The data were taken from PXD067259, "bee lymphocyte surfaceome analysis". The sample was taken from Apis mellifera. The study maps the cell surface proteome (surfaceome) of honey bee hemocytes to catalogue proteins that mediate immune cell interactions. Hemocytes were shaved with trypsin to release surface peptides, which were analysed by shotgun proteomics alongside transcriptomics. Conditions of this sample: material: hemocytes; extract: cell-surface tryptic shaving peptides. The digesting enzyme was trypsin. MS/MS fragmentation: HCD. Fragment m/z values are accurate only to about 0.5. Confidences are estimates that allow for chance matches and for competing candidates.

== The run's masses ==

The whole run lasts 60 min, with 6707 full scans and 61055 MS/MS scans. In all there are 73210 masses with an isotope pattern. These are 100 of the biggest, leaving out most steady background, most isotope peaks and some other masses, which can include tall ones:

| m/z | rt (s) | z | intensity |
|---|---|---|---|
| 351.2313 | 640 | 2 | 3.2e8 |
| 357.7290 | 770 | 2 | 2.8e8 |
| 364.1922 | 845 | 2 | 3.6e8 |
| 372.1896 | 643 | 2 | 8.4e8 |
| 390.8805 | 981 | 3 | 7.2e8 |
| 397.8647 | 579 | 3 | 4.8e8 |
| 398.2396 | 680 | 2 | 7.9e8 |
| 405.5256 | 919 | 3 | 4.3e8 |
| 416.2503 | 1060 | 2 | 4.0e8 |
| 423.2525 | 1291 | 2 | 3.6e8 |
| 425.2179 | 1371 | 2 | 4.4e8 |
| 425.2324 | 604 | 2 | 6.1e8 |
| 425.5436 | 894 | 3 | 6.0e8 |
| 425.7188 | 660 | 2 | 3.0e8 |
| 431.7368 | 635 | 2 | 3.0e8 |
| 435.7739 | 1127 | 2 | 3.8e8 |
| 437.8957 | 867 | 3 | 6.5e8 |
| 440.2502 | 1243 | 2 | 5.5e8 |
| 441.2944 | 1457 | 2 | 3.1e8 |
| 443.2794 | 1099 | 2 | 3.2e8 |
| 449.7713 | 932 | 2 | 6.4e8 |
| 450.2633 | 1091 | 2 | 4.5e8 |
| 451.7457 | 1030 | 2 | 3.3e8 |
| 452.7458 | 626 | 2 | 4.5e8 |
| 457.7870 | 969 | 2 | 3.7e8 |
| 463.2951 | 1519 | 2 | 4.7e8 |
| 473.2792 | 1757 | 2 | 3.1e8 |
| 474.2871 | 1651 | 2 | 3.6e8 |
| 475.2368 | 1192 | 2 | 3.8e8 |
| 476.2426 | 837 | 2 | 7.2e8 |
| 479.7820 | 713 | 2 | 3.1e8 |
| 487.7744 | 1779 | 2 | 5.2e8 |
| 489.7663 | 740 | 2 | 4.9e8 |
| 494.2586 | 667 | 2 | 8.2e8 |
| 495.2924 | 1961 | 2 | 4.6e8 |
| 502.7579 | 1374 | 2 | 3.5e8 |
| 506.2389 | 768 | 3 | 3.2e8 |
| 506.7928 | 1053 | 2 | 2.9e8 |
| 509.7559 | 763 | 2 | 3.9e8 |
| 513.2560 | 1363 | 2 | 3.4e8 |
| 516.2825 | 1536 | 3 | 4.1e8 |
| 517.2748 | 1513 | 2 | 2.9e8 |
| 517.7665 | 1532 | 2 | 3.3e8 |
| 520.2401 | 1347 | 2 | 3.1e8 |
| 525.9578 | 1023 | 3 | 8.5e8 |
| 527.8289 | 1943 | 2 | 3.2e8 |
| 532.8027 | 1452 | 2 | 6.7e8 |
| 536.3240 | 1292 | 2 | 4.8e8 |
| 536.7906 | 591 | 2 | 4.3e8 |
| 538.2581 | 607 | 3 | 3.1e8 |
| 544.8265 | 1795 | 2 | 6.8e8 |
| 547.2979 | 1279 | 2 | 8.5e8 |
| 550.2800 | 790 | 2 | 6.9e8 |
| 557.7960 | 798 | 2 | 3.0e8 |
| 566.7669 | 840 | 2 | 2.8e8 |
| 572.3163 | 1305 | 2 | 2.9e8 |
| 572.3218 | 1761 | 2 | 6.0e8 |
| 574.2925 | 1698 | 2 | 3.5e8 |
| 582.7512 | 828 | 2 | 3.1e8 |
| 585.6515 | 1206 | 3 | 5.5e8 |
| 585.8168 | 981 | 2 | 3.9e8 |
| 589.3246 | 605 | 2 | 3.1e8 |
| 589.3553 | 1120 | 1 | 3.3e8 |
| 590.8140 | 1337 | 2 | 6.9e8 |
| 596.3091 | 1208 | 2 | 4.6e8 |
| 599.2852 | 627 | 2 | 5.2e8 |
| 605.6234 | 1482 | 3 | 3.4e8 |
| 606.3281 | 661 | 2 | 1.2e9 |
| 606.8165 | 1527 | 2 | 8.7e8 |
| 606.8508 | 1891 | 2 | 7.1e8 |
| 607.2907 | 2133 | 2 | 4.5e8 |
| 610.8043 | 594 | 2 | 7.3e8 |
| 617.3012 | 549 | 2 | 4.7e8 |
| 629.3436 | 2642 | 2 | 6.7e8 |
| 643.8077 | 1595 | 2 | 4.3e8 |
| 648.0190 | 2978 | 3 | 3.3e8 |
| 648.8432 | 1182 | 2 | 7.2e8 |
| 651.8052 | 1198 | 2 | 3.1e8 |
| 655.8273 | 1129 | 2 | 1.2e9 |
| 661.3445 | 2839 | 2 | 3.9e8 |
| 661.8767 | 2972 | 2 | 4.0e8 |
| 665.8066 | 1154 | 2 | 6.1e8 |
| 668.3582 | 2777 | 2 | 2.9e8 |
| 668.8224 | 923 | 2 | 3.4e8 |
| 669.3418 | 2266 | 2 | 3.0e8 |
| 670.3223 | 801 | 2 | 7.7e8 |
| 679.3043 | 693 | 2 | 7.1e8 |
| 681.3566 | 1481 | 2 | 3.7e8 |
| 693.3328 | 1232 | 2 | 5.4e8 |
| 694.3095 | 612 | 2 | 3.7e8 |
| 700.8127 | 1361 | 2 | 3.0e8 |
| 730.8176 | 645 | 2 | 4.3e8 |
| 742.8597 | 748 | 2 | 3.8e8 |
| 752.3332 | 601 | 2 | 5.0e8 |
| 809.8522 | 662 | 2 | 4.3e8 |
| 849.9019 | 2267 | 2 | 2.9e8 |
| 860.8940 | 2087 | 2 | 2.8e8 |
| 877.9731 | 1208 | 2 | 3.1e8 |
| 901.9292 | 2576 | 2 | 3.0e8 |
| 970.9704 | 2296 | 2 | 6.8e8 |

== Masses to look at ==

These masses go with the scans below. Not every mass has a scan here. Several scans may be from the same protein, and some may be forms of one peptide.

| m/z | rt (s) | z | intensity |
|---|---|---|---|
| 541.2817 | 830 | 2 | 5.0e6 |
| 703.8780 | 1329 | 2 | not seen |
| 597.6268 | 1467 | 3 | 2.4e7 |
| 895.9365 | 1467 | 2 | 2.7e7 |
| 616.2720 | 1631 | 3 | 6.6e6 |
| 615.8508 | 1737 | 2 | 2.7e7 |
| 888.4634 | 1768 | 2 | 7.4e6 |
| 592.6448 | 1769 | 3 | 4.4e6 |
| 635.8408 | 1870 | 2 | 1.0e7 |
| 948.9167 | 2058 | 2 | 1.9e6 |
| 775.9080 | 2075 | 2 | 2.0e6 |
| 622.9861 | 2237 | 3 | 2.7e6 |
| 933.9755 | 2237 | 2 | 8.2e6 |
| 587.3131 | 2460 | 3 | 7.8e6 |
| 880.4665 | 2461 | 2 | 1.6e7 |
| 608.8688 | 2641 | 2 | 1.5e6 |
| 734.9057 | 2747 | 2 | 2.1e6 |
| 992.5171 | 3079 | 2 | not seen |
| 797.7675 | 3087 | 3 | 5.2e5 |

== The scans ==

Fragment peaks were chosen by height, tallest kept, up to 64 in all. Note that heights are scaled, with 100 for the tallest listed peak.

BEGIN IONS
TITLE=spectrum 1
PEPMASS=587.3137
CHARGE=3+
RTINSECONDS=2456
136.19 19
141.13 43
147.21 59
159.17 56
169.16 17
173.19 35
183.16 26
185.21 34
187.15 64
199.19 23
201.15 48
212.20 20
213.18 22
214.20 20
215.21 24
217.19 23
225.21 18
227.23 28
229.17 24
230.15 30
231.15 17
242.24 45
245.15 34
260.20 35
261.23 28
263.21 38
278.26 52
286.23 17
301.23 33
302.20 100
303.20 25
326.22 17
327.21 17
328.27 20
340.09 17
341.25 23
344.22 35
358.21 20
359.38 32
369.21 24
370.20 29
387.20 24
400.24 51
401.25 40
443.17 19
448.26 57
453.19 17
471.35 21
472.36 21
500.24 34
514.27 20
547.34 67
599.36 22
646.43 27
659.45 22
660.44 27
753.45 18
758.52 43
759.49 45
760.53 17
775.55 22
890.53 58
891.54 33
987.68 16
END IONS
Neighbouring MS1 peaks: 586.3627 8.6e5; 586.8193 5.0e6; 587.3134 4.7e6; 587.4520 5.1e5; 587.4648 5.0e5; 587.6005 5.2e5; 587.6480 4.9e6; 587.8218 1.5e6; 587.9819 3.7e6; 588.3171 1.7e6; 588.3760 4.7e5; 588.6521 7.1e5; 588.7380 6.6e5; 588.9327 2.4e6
Peptide matches: {"LQQTQATVDEVVGIMK": "very high, 99%"}
What each peak is: y5 (547.34), y1 (147.21), y8 (890.53), y4 (448.26), y2 (278.26), b2 (242.24), y2-H2O (260.20), y8 M+1 (891.54), b3 (370.20), y6 (646.43), b5 (599.36), y7 (775.55), b4 (471.35), b7-H2O (753.45)

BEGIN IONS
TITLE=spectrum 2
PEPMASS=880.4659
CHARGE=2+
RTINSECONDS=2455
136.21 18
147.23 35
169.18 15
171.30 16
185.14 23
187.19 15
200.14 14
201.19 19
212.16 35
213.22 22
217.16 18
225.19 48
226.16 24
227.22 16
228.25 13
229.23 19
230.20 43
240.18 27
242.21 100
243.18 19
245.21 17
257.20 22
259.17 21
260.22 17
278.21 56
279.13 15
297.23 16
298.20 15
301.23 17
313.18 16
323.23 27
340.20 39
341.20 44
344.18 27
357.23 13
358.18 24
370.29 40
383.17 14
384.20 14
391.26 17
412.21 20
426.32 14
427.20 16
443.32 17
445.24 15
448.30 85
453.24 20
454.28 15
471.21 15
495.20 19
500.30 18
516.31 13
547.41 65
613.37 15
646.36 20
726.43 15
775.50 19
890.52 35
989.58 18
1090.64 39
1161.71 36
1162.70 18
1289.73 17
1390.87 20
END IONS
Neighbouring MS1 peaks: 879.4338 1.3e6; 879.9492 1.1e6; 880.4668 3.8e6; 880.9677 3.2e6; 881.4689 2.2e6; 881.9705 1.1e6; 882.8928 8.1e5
Same neutral mass as scan 1, in a different charge state and at about the same time. The peaks in common include scan 1's b4, y1, y2, y4, y5, y6, y7 and y8.
Peptide matches: {"LQQTQATVDEVVGIMK": "very high, 99%"}
What each peak is: b2 (242.21), y4 (448.30), y5 (547.41), y2 (278.21), b2-NH3 (225.19), b3 (370.29), y10 (1090.64), y11 (1161.71), y1 (147.23), y8 (890.52), y6 (646.36), b4-H2O (453.24), y13 (1390.87), y7 (775.50), y9 (989.58), y11 M+1 (1162.70), y3 (391.26), a4 (443.32), y12 (1289.73), b4 (471.21)

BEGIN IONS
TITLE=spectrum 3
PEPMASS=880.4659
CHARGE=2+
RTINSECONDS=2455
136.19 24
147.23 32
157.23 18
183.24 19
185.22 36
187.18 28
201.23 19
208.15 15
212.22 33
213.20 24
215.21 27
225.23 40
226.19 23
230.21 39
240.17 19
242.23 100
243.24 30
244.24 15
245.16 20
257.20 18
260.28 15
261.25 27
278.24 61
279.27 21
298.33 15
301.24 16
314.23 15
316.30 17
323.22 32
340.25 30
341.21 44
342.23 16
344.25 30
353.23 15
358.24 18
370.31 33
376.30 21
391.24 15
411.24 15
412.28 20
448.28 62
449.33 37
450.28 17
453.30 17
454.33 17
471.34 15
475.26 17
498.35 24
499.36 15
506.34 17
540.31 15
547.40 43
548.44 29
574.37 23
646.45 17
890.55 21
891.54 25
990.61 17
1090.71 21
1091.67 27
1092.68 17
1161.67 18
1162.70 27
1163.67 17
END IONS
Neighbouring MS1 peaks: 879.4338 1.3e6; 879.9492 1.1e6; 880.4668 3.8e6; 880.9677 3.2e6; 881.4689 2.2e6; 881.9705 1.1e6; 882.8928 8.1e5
The same precursor as scan 2 and at about the same time. Shared peaks include that scan's y2, y3, y4, y5, y6, y8, y10 and y11.
Peptide matches: {"LQQTQATVDEVVGIMK": "very high, 99%"}
What each peak is: b2 (242.23), y4 (448.28), y2 (278.24), y5 (547.40), b2-NH3 (225.23), b3 (370.31), y1 (147.23), y8 (890.55), y10 (1090.71), y11 (1161.67), b4-H2O (453.30), y6 (646.45), b4 (471.34), y3 (391.24), b3-NH3 (353.23), y2-H2O (260.28)

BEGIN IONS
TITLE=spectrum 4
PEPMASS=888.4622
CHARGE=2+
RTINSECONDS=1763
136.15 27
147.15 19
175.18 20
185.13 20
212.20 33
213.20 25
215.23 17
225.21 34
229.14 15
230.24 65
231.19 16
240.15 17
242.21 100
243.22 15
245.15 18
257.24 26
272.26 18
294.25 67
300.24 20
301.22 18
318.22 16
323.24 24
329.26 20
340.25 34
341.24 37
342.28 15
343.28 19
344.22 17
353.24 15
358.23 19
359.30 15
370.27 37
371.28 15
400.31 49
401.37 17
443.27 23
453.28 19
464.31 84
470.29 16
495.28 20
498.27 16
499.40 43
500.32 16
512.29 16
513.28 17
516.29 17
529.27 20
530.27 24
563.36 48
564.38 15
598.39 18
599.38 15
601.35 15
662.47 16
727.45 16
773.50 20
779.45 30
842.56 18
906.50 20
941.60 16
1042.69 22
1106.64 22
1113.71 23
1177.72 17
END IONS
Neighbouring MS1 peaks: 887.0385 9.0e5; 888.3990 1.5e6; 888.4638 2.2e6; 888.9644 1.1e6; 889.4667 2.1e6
Relative to scan 1, this peptide measures about 15.99 Da heavier. Shared peaks include scan 1's b2, b3, b5 and y1. Moved by the same mass: that scan's y2 to 294.25, y4 to 464.31, y5 to 563.36, y6 to 662.47, y8 to 906.50.
Peptide matches: {"LQQTQATVDEVVGIM[Oxidation]K": "very high, 99%"}
What each peak is: b2 (242.21), y4 (464.31), y2 (294.25), y5 (563.36), b3 (370.27), b2-NH3 (225.21), a4 (443.27), y10 (1106.64), y7-H2O (773.50), y8 (906.50), y1 (147.15), b4-H2O (453.28), a8 (842.56), y11 (1177.72), y6 (662.47), b5 (599.38), b3-NH3 (353.24), y5 M+1 (564.38)

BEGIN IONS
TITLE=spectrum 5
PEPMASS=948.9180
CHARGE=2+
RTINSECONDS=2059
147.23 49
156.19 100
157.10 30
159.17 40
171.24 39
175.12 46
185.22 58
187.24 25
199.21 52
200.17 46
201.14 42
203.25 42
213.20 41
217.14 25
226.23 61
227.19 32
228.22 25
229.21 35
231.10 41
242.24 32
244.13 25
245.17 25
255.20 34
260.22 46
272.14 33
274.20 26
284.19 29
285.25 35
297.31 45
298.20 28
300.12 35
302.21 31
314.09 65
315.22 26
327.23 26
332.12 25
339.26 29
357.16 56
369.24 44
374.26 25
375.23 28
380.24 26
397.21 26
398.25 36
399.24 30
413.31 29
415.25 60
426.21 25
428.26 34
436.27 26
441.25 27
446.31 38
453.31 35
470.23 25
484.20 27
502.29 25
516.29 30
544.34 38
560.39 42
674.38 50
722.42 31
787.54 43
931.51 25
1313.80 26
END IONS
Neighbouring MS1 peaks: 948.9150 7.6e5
Peptide matches: {"DSETSADM[Oxidation]EQLNNWLK": "very high, 99%"}
What each peak is: b3-H2O (314.09), b4-H2O (415.25), y5 (674.38), y1 (147.23), a2 (175.12), y2 (260.22), y6 (787.54), b2 (203.25), y4 (560.39), imm W (159.17), y3 (446.31), y3-H2O (428.26), y2-H2O (242.24), b3 (332.12), b5-H2O (502.29)

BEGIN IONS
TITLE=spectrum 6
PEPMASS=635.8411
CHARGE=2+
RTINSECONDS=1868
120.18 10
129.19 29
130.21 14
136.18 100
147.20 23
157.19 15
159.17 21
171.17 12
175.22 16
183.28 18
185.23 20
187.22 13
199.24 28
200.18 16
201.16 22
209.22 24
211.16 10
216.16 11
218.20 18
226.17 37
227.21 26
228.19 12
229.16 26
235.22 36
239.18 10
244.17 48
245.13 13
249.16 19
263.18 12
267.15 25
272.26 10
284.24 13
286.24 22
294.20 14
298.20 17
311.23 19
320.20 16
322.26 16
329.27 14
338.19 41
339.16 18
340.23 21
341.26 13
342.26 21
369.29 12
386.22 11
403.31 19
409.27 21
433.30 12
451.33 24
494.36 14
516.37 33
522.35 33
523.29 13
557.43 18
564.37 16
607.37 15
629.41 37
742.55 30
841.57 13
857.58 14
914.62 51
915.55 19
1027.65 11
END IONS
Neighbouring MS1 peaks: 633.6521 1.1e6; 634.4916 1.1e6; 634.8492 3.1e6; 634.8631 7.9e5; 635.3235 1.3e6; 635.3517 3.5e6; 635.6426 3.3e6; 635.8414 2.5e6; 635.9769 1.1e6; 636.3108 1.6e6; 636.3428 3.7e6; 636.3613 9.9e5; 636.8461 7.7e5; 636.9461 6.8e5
Peptide matches: {"ENIGDIIINNR": "very high, 99%"}
What each peak is: y8 (914.62), b2 (244.17), b2-H2O (226.17), y5 (629.41), y4 (516.37), y6 (742.55), b3-NH3 (340.23), y8 M+1 (915.55), y3 (403.31), y1 (175.22), y1-H2O (157.19), a3 (329.27), y7 (857.58), y3-NH3 or a4 (386.22), a2 (216.16), y9 (1027.65)

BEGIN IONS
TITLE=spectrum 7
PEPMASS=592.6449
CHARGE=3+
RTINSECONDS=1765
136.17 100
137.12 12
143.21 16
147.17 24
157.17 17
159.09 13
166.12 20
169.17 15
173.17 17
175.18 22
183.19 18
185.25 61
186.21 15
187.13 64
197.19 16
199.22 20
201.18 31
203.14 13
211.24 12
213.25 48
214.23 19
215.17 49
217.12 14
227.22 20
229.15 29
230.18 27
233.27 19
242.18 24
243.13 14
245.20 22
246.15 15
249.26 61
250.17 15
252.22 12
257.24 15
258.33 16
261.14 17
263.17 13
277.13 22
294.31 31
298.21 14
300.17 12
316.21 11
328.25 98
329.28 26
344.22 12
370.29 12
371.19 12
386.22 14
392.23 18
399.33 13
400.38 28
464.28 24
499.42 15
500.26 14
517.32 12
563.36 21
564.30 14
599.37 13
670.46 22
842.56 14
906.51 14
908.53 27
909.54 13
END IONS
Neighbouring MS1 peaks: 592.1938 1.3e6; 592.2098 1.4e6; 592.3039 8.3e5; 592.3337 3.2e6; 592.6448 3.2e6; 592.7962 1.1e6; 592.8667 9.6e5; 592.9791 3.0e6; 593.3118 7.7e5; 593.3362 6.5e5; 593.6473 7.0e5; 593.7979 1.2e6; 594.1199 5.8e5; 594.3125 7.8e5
The same neutral mass as scan 4, in a different charge state and at about the same time. Shared peaks include that scan's b2, b3, b5, y1, y2, y4, y5 and y8.
Peptide matches: {"LQQTQATVDEVVGIM[Oxidation]K": "high, 90%"}
What each peak is: y2 (294.31), y1 (147.17), b2 (242.18), y4 (464.28), b6 (670.46), y2-NH3 (277.13), y5 (563.36), y8 (906.51), b5 (599.37), b3 (370.29)

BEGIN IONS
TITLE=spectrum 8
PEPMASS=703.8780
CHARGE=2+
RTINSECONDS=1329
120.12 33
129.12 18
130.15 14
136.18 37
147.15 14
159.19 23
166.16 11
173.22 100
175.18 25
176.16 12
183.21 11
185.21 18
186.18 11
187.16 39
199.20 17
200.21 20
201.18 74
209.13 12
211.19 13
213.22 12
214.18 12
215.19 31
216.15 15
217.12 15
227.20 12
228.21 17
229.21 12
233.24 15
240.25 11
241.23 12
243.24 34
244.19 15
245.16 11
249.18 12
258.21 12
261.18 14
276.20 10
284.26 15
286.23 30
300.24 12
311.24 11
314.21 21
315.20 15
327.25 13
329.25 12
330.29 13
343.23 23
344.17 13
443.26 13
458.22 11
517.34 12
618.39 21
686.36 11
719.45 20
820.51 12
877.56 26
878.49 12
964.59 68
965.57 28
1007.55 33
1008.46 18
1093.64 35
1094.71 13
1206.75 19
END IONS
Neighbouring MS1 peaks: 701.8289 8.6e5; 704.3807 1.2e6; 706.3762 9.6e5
Peptide matches: {"SILESGTTTLQTR": "very high, 99%"}
What each peak is: a2 (173.22), b2 (201.18), y9 (964.59), y10 (1093.64), a3 (286.23), y9 M+1 (965.57), y8 (877.56), y1 (175.18), b3 (314.21), y5 (618.39), y6 (719.45), y11 (1206.75), y10 M+1 (1094.71), b4 (443.26), y2-H2O (258.21), y4 (517.34), y7 (820.51), y8 M+1 (878.49), b2-H2O (183.21), y2 (276.20)

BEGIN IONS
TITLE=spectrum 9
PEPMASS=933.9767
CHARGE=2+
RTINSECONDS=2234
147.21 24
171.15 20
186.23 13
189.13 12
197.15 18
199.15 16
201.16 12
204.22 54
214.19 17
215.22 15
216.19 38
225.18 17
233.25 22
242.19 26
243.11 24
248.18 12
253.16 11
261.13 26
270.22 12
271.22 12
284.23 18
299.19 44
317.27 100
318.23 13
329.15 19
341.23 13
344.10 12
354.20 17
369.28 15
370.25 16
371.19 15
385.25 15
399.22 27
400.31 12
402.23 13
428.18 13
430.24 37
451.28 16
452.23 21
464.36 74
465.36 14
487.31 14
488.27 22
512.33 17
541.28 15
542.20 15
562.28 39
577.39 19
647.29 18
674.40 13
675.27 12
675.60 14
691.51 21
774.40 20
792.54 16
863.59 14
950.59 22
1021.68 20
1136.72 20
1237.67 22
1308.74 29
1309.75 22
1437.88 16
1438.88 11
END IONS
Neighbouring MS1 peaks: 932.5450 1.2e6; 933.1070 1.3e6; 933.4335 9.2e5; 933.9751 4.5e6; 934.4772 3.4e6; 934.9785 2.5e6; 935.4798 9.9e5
Peptide matches: {"TSQLEATDASATNIFLGK": "very high, 99%"}
What each peak is: y3 or b3 (317.27), y4 (464.36), y2 (204.22), b3-H2O or y3-H2O (299.19), b4 (430.24), y13 (1308.74), y1 (147.21), y13 M+1 (1309.75), y9 (950.59), y12 (1237.67), y6 (691.51), y11 (1136.72), b2-H2O (171.15), y10 (1021.68), y5 (577.39), y14 (1437.88), y7 (792.54), b5-H2O (541.28), y4 M+1 (465.36), y8 (863.59), a4 (402.23), y2-H2O (186.23), b2 (189.13), y14 M+1 (1438.88)

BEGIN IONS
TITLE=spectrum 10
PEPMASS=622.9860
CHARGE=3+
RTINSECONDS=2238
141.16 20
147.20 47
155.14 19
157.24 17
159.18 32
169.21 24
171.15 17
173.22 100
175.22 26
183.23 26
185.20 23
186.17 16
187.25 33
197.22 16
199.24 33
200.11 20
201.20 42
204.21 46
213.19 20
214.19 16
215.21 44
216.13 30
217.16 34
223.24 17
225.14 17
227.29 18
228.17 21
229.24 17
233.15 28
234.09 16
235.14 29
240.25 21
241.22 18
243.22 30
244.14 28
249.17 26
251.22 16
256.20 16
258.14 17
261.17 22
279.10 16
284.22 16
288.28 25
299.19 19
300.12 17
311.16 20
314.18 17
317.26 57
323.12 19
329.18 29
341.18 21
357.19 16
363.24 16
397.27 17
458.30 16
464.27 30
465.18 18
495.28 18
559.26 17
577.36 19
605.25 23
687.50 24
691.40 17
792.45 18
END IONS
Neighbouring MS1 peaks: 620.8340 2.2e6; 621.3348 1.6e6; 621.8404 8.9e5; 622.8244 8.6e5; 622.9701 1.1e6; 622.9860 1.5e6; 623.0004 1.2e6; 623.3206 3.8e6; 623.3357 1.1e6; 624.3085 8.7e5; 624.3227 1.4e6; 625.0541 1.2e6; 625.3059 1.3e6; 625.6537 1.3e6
Same neutral mass as scan 9, in a different charge state and at about the same time. Recurring here: scan 9's y1, y2, y4, y5, y6 and y7.
Peptide matches: {"TSQLEATDASATNIFLGK": "very high, 99%"}
What each peak is: y3 (317.26), y1 (147.20), y2 (204.21), y3++ or b3++ (159.18), y4 (464.27), y5 (577.36), b3-H2O or y3-H2O (299.19), y7 (792.45), y6 (691.40), b5 (559.26), b2-H2O (171.15)

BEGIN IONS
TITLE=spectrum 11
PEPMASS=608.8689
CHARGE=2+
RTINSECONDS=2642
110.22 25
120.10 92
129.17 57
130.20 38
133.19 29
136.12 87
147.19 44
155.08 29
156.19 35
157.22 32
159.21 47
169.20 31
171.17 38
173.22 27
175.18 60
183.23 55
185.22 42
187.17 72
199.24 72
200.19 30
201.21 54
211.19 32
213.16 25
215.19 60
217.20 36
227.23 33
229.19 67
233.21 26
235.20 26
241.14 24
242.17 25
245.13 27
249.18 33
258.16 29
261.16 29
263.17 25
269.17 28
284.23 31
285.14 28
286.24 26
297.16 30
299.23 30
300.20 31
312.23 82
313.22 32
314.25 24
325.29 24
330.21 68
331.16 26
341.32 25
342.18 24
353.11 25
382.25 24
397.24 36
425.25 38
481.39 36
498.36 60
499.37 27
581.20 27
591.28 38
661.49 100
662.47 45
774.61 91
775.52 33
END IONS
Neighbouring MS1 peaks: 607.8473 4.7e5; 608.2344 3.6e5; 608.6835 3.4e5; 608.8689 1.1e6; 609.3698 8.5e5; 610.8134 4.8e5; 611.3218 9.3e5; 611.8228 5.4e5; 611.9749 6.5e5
Peptide matches: {"LDTLIYPIIR": "very high, 99%"}
What each peak is: y5 (661.49), y6 (774.61), imm Y (136.12), b3-H2O (312.23), b3 (330.21), b2 (229.19), y4 (498.36), y1 (175.18), a2 (201.21), y5 M+1 (662.47), b4-H2O (425.25), y6 M+1 (775.52), b2-H2O (211.19), y4 M+1 (499.37)

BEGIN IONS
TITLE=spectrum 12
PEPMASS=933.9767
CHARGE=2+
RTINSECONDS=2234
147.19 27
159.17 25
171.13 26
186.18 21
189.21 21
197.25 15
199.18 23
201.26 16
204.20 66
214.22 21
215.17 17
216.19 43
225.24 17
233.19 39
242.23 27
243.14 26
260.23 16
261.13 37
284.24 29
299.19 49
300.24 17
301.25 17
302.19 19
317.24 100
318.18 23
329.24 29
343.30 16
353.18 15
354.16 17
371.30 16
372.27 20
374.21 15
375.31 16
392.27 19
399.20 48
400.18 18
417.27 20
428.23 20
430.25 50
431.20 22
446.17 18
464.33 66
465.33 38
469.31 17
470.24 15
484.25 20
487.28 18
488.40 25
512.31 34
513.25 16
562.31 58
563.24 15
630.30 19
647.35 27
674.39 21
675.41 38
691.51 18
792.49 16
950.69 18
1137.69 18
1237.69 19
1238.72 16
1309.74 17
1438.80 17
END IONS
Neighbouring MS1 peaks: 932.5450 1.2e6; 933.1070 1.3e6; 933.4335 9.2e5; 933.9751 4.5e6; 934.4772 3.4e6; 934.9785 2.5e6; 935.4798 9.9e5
The same precursor as scan 9 and at about the same time. Recurring here: scan 9's b4, y1, y2, y4, y6, y7, y9 and y12.
Peptide matches: {"TSQLEATDASATNIFLGK": "very high, 98%"}
What each peak is: y3 or b3 (317.24), y2 (204.20), y4 (464.33), b4 (430.25), b3-H2O or y3-H2O (299.19), y1 (147.19), b2-H2O (171.13), y6-NH3 (674.39), b2 (189.21), y2-H2O (186.18), y12 (1237.69), b6 (630.30), y9 (950.69), y6 (691.51), y12 M+1 (1238.72), y7 (792.49)

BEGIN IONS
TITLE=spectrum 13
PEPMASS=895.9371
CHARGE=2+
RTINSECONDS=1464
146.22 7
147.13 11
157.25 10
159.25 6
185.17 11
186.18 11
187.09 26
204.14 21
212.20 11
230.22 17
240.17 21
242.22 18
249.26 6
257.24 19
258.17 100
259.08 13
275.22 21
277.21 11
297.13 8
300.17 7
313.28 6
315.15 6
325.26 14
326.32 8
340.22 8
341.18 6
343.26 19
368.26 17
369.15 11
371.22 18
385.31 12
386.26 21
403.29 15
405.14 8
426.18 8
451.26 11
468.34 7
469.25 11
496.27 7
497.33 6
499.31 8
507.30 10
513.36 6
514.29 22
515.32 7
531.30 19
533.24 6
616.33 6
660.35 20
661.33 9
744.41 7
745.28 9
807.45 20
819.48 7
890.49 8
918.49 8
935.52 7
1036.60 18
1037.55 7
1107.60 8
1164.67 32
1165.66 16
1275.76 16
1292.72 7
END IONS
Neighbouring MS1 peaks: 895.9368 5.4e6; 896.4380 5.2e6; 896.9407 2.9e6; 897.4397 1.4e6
Peptide matches: {"ADALQQGATQFEQQAGK": "very high, 99%"}
What each peak is: b3 (258.17), y11 (1164.67), b2 (187.09), y5-NH3 (514.29), y2 (204.14), y4-NH3 (386.26), y3 (275.22), b3-H2O (240.17), y6 (660.35), y7 (807.45), a4 (343.26), y3-H2O (257.24), y5 (531.30), y9 (1036.60), b4 (371.22), a3 (230.22), y11 M+1 (1165.66), y4 (403.29), y4-H2O (385.31), y1 (147.13), y6 M+1 (661.33), y8-NH3 (918.49), y10 (1107.60), b5 (499.31), y9 M+1 (1037.55), y12 (1292.72), y5-NH3 M+1 (515.32), y8++ (468.34), y8 (935.52), y5-H2O (513.36), a2 (159.25)

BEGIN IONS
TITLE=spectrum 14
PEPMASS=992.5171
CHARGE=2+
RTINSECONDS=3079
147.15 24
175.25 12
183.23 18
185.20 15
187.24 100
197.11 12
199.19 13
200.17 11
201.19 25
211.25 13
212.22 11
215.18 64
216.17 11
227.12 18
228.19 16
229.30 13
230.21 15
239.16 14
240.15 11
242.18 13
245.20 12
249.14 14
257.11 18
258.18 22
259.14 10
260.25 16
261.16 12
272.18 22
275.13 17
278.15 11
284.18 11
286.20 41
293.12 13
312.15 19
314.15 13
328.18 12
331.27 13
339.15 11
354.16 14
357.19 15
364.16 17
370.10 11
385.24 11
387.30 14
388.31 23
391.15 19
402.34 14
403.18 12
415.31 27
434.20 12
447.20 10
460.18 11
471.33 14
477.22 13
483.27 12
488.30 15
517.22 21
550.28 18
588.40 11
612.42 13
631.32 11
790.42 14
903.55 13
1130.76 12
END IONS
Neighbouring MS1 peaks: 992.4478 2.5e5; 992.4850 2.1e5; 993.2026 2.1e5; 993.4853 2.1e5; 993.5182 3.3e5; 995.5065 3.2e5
Peptide matches: {"DVAEYLYNLLSDSIIQK": "very high, 99%"}
What each peak is: a2 (187.24), b2 (215.18), b3 (286.20), b4 (415.31), y1 (147.15), y3 (388.31), a3 or y2-NH3 (258.18), a5 (550.28), y2 (275.13), a4 (387.30), y7 (790.42), y8 (903.55), y10 (1130.76), b2-H2O (197.11), y5 (588.40)

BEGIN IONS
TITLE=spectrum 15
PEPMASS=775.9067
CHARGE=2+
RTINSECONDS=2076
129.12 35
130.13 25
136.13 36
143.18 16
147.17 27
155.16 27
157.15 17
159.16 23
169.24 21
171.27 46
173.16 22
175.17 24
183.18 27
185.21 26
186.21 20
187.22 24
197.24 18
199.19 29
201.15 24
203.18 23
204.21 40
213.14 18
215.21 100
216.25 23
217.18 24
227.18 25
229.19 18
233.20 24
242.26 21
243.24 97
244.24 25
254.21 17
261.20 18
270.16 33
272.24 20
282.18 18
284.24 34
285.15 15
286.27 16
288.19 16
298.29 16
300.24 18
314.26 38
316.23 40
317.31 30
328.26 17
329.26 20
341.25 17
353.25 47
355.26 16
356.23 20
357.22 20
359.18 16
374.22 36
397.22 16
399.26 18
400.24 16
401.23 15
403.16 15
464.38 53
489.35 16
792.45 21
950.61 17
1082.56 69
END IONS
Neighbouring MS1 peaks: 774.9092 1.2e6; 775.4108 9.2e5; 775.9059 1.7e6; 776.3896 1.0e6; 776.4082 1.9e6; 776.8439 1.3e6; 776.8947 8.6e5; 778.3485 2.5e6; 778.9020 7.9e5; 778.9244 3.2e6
Compared with scan 10, the neutral mass is about 316.14 Da lighter. Shared peaks include that scan's y1, y2, y3, y4 and y7. Moved by the same mass: that scan's b5 to 243.24 (b2 here).
Peptide matches: {"LEATDASATNIFLGK": "very high, 99%"}
What each peak is: a2 (215.21), b2 (243.24), y4 (464.38), y2 (204.21), b3 (314.26), y1-H2O (129.12), y3 (317.31), y1 (147.17), y2-NH3 (187.22), y7 (792.45), y3-NH3 (300.24), y9 (950.61), a3 (286.27)

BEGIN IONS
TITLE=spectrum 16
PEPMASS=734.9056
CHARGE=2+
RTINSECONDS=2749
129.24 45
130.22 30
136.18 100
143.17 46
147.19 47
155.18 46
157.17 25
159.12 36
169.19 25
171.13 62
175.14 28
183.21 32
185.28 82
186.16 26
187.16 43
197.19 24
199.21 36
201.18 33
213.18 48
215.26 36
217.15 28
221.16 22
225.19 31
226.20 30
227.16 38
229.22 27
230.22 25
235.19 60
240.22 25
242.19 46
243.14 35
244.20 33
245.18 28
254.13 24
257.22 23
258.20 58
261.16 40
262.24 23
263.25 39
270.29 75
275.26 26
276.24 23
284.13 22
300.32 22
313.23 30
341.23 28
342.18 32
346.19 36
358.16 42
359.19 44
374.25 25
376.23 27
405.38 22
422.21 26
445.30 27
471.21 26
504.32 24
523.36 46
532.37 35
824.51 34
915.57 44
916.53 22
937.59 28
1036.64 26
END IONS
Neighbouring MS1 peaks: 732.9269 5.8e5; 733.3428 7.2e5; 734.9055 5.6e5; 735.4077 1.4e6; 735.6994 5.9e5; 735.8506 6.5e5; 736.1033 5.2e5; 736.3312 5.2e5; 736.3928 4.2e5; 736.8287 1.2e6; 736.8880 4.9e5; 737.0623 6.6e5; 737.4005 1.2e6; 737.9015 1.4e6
Peptide matches: {"GLVYVIDSVTFQK": "very high, 99%"}
What each peak is: imm Y (136.18), b3 (270.29), b2 (171.13), y1 (147.19), a2 (143.17), a3 (242.19), y4 (523.36), y1-H2O (129.24), b5 (532.37), y7 (824.51), y8 (937.59), y9 (1036.64), y2 (275.26), y3 (422.21), a5 (504.32), y2-H2O (257.22), a4 or y3-NH3 (405.38)

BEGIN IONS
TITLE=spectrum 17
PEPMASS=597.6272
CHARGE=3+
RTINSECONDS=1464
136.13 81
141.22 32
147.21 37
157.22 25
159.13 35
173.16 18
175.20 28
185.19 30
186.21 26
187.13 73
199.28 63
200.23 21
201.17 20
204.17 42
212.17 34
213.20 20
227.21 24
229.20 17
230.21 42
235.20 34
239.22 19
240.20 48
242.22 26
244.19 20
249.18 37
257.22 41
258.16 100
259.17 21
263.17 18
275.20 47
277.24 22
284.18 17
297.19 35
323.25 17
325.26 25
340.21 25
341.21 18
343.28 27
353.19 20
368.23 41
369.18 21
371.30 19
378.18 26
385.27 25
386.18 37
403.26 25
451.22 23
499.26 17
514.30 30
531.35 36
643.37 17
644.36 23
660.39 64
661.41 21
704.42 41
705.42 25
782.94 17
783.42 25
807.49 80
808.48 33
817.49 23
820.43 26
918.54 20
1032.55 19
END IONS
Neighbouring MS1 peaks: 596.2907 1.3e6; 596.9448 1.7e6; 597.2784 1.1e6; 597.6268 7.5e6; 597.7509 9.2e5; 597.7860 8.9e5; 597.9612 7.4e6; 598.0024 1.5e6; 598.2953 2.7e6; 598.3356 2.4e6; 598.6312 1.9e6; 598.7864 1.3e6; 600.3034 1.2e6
The same neutral mass as scan 13, in a different charge state and at about the same time. Recurring here: scan 13's b5, y1, y2, y3, y4, y5, y6 and y7.
Peptide matches: {"ADALQQGATQFEQQAGK": "very high, 99%"}
What each peak is: b3 (258.16), y7 (807.49), b2 (187.13), y6 (660.39), y3 (275.20), y2 (204.17), a3 (230.21), y3-H2O (257.22), y1 (147.21), y5 (531.35), a2 (159.13), y7 M+1 (808.48), a4 (343.28), b8++ (378.18), y4 (403.26), y4-H2O (385.27), y6 M+1 (661.41), b4-H2O (353.19), b4 (371.30), y6-NH3 (643.37), b5 (499.26)

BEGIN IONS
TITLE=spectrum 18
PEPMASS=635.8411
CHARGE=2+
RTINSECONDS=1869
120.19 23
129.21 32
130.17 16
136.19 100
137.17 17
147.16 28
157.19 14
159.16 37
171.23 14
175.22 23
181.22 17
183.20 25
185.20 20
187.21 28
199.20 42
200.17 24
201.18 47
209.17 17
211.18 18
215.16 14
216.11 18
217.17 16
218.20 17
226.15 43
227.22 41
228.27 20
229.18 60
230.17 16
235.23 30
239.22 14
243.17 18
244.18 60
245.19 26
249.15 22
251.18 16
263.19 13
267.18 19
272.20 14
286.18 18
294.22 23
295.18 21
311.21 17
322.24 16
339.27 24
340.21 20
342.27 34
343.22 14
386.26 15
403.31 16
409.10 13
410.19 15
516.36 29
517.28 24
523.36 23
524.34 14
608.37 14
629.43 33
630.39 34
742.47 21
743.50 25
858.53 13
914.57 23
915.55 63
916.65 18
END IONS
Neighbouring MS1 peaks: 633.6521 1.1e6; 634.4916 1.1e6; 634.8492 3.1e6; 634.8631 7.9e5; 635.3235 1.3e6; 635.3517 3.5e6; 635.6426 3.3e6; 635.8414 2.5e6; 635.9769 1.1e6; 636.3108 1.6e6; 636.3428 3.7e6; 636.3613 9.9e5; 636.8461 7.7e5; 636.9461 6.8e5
The same precursor as scan 6 and at about the same time. Shared peaks include scan 6's b2, y1, y3, y4, y5, y6 and y8.
Peptide matches: {"ENIGDIIINNR": "very high, 99%"}
What each peak is: b2 (244.18), b2-H2O (226.15), y5 (629.43), y4 (516.36), b3-H2O (339.27), y1 (175.22), y8 (914.57), y6 (742.47), a2 (216.11), y3 (403.31), a4 or y3-NH3 (386.26), y1-H2O (157.19), y2-NH3 (272.20)

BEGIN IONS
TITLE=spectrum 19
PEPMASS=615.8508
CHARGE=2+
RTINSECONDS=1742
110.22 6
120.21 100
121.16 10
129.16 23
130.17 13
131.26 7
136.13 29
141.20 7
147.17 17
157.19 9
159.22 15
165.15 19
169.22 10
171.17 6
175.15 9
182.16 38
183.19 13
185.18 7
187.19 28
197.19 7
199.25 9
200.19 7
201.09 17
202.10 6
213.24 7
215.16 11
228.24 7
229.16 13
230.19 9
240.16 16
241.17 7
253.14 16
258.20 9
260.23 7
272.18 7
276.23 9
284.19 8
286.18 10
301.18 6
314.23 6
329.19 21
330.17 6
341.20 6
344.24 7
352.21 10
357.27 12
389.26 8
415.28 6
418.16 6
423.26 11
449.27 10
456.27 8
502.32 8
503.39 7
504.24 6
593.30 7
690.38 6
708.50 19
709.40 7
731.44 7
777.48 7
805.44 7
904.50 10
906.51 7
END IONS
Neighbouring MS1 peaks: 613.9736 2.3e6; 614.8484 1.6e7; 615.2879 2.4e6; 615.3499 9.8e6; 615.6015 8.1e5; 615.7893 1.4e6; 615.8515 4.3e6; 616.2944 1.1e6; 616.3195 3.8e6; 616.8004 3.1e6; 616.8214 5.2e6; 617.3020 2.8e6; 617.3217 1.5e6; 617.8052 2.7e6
Peptide matches: unknown

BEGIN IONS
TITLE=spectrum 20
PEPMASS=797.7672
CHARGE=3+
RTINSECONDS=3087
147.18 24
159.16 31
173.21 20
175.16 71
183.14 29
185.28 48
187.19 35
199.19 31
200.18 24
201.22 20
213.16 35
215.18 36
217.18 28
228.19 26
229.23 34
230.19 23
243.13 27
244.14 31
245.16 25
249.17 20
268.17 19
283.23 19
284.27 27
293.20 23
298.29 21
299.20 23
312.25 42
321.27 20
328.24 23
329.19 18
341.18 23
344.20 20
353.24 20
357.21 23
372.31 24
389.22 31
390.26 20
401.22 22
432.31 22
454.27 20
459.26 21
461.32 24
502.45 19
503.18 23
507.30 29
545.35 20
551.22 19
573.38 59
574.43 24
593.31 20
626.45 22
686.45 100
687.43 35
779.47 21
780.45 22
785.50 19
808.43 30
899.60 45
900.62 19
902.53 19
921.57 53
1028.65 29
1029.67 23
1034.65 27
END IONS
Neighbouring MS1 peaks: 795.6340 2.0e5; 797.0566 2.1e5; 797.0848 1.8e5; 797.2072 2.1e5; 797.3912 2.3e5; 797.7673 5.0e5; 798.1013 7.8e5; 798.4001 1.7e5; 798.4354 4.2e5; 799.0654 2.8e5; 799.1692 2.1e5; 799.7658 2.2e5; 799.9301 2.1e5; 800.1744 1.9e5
Peptide matches: {"VIDQHSQLIDTLENVLAIVDR": "very high, 99%"}
What each peak is: y6 (686.45), y1 (175.16), y5 (573.38), b8 (921.57), a2 (185.28), y8 (899.60), b2 (213.16), y6 M+1 (687.43), y3 (389.22), b7 (808.43), y9 (1028.65), b9 (1034.65), b8++ (461.32), y5 M+1 (574.43), y9 M+1 (1029.67), b3 (328.24), a7 (780.45), b5 (593.31), y7 (785.50), y4 (502.45), y8 M+1 (900.62)

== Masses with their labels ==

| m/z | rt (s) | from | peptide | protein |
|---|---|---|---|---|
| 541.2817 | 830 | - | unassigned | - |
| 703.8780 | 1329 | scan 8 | SILESGTTTLQTR | Sip1/TFIP11 interacting protein isoform X1 (A0A7M7IG12) |
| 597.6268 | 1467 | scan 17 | ADALQQGATQFEQQAGK | Synaptobrevin-1 (A0A7M7FYN4) |
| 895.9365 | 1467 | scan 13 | ADALQQGATQFEQQAGK | Synaptobrevin-1 (A0A7M7FYN4) |
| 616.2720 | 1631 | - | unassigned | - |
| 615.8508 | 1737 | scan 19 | unassigned | - |
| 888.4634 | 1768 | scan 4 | LQQTQATVDEVVGIM[Oxidation]K | Synaptobrevin-1 (A0A7M7FYN4) |
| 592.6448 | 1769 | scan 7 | LQQTQATVDEVVGIM[Oxidation]K | Synaptobrevin-1 (A0A7M7FYN4) |
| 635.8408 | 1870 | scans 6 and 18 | ENIGDIIINNR | Signal recognition particle receptor subunit beta (A0A7M7R4R9) |
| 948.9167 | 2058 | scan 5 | DSETSADM[Oxidation]EQLNNWLK | Signal recognition particle receptor subunit beta (A0A7M7R4R9) |
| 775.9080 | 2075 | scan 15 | LEATDASATNIFLGK | Signal recognition particle receptor subunit beta (A0A7M7R4R9) |
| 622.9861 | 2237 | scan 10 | TSQLEATDASATNIFLGK | Signal recognition particle receptor subunit beta (A0A7M7R4R9) |
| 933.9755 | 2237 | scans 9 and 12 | TSQLEATDASATNIFLGK | Signal recognition particle receptor subunit beta (A0A7M7R4R9) |
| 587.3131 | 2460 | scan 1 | LQQTQATVDEVVGIMK | Synaptobrevin-1 (A0A7M7FYN4) |
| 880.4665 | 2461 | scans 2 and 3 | LQQTQATVDEVVGIMK | Synaptobrevin-1 (A0A7M7FYN4) |
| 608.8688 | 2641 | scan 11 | LDTLIYPIIR | Sip1/TFIP11 interacting protein isoform X1 (A0A7M7IG12) |
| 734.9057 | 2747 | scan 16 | GLVYVIDSVTFQK | Signal recognition particle receptor subunit beta (A0A7M7R4R9) |
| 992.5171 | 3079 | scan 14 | DVAEYLYNLLSDSIIQK | Signal recognition particle receptor subunit beta (A0A7M7R4R9) |
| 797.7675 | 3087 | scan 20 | VIDQHSQLIDTLENVLAIVDR | Sip1/TFIP11 interacting protein isoform X1 (A0A7M7IG12) |

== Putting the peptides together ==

- Scans 1, 2, 3, 4, 7, 13 and 17: 2 peptides of Synaptobrevin-1 (LOC725310, A0A7M7FYN4). These scans cover residues 25-40 and 60-76 of its 119 residues.
- Scans 5, 6, 9, 10, 12, 14, 15, 16 and 18: 6 peptides of Signal recognition particle receptor subunit beta (410469, A0A7M7R4R9). These scans cover residues 78-88, 115-127, 131-147, 184-201 and 226-241 of its 244 residues.
- Scans 8, 11 and 20: 3 peptides of Sip1/TFIP11 interacting protein isoform X1 (408611, A0A7M7IG12). These scans cover residues 504-524, 594-606 and 697-706 of its 971 residues.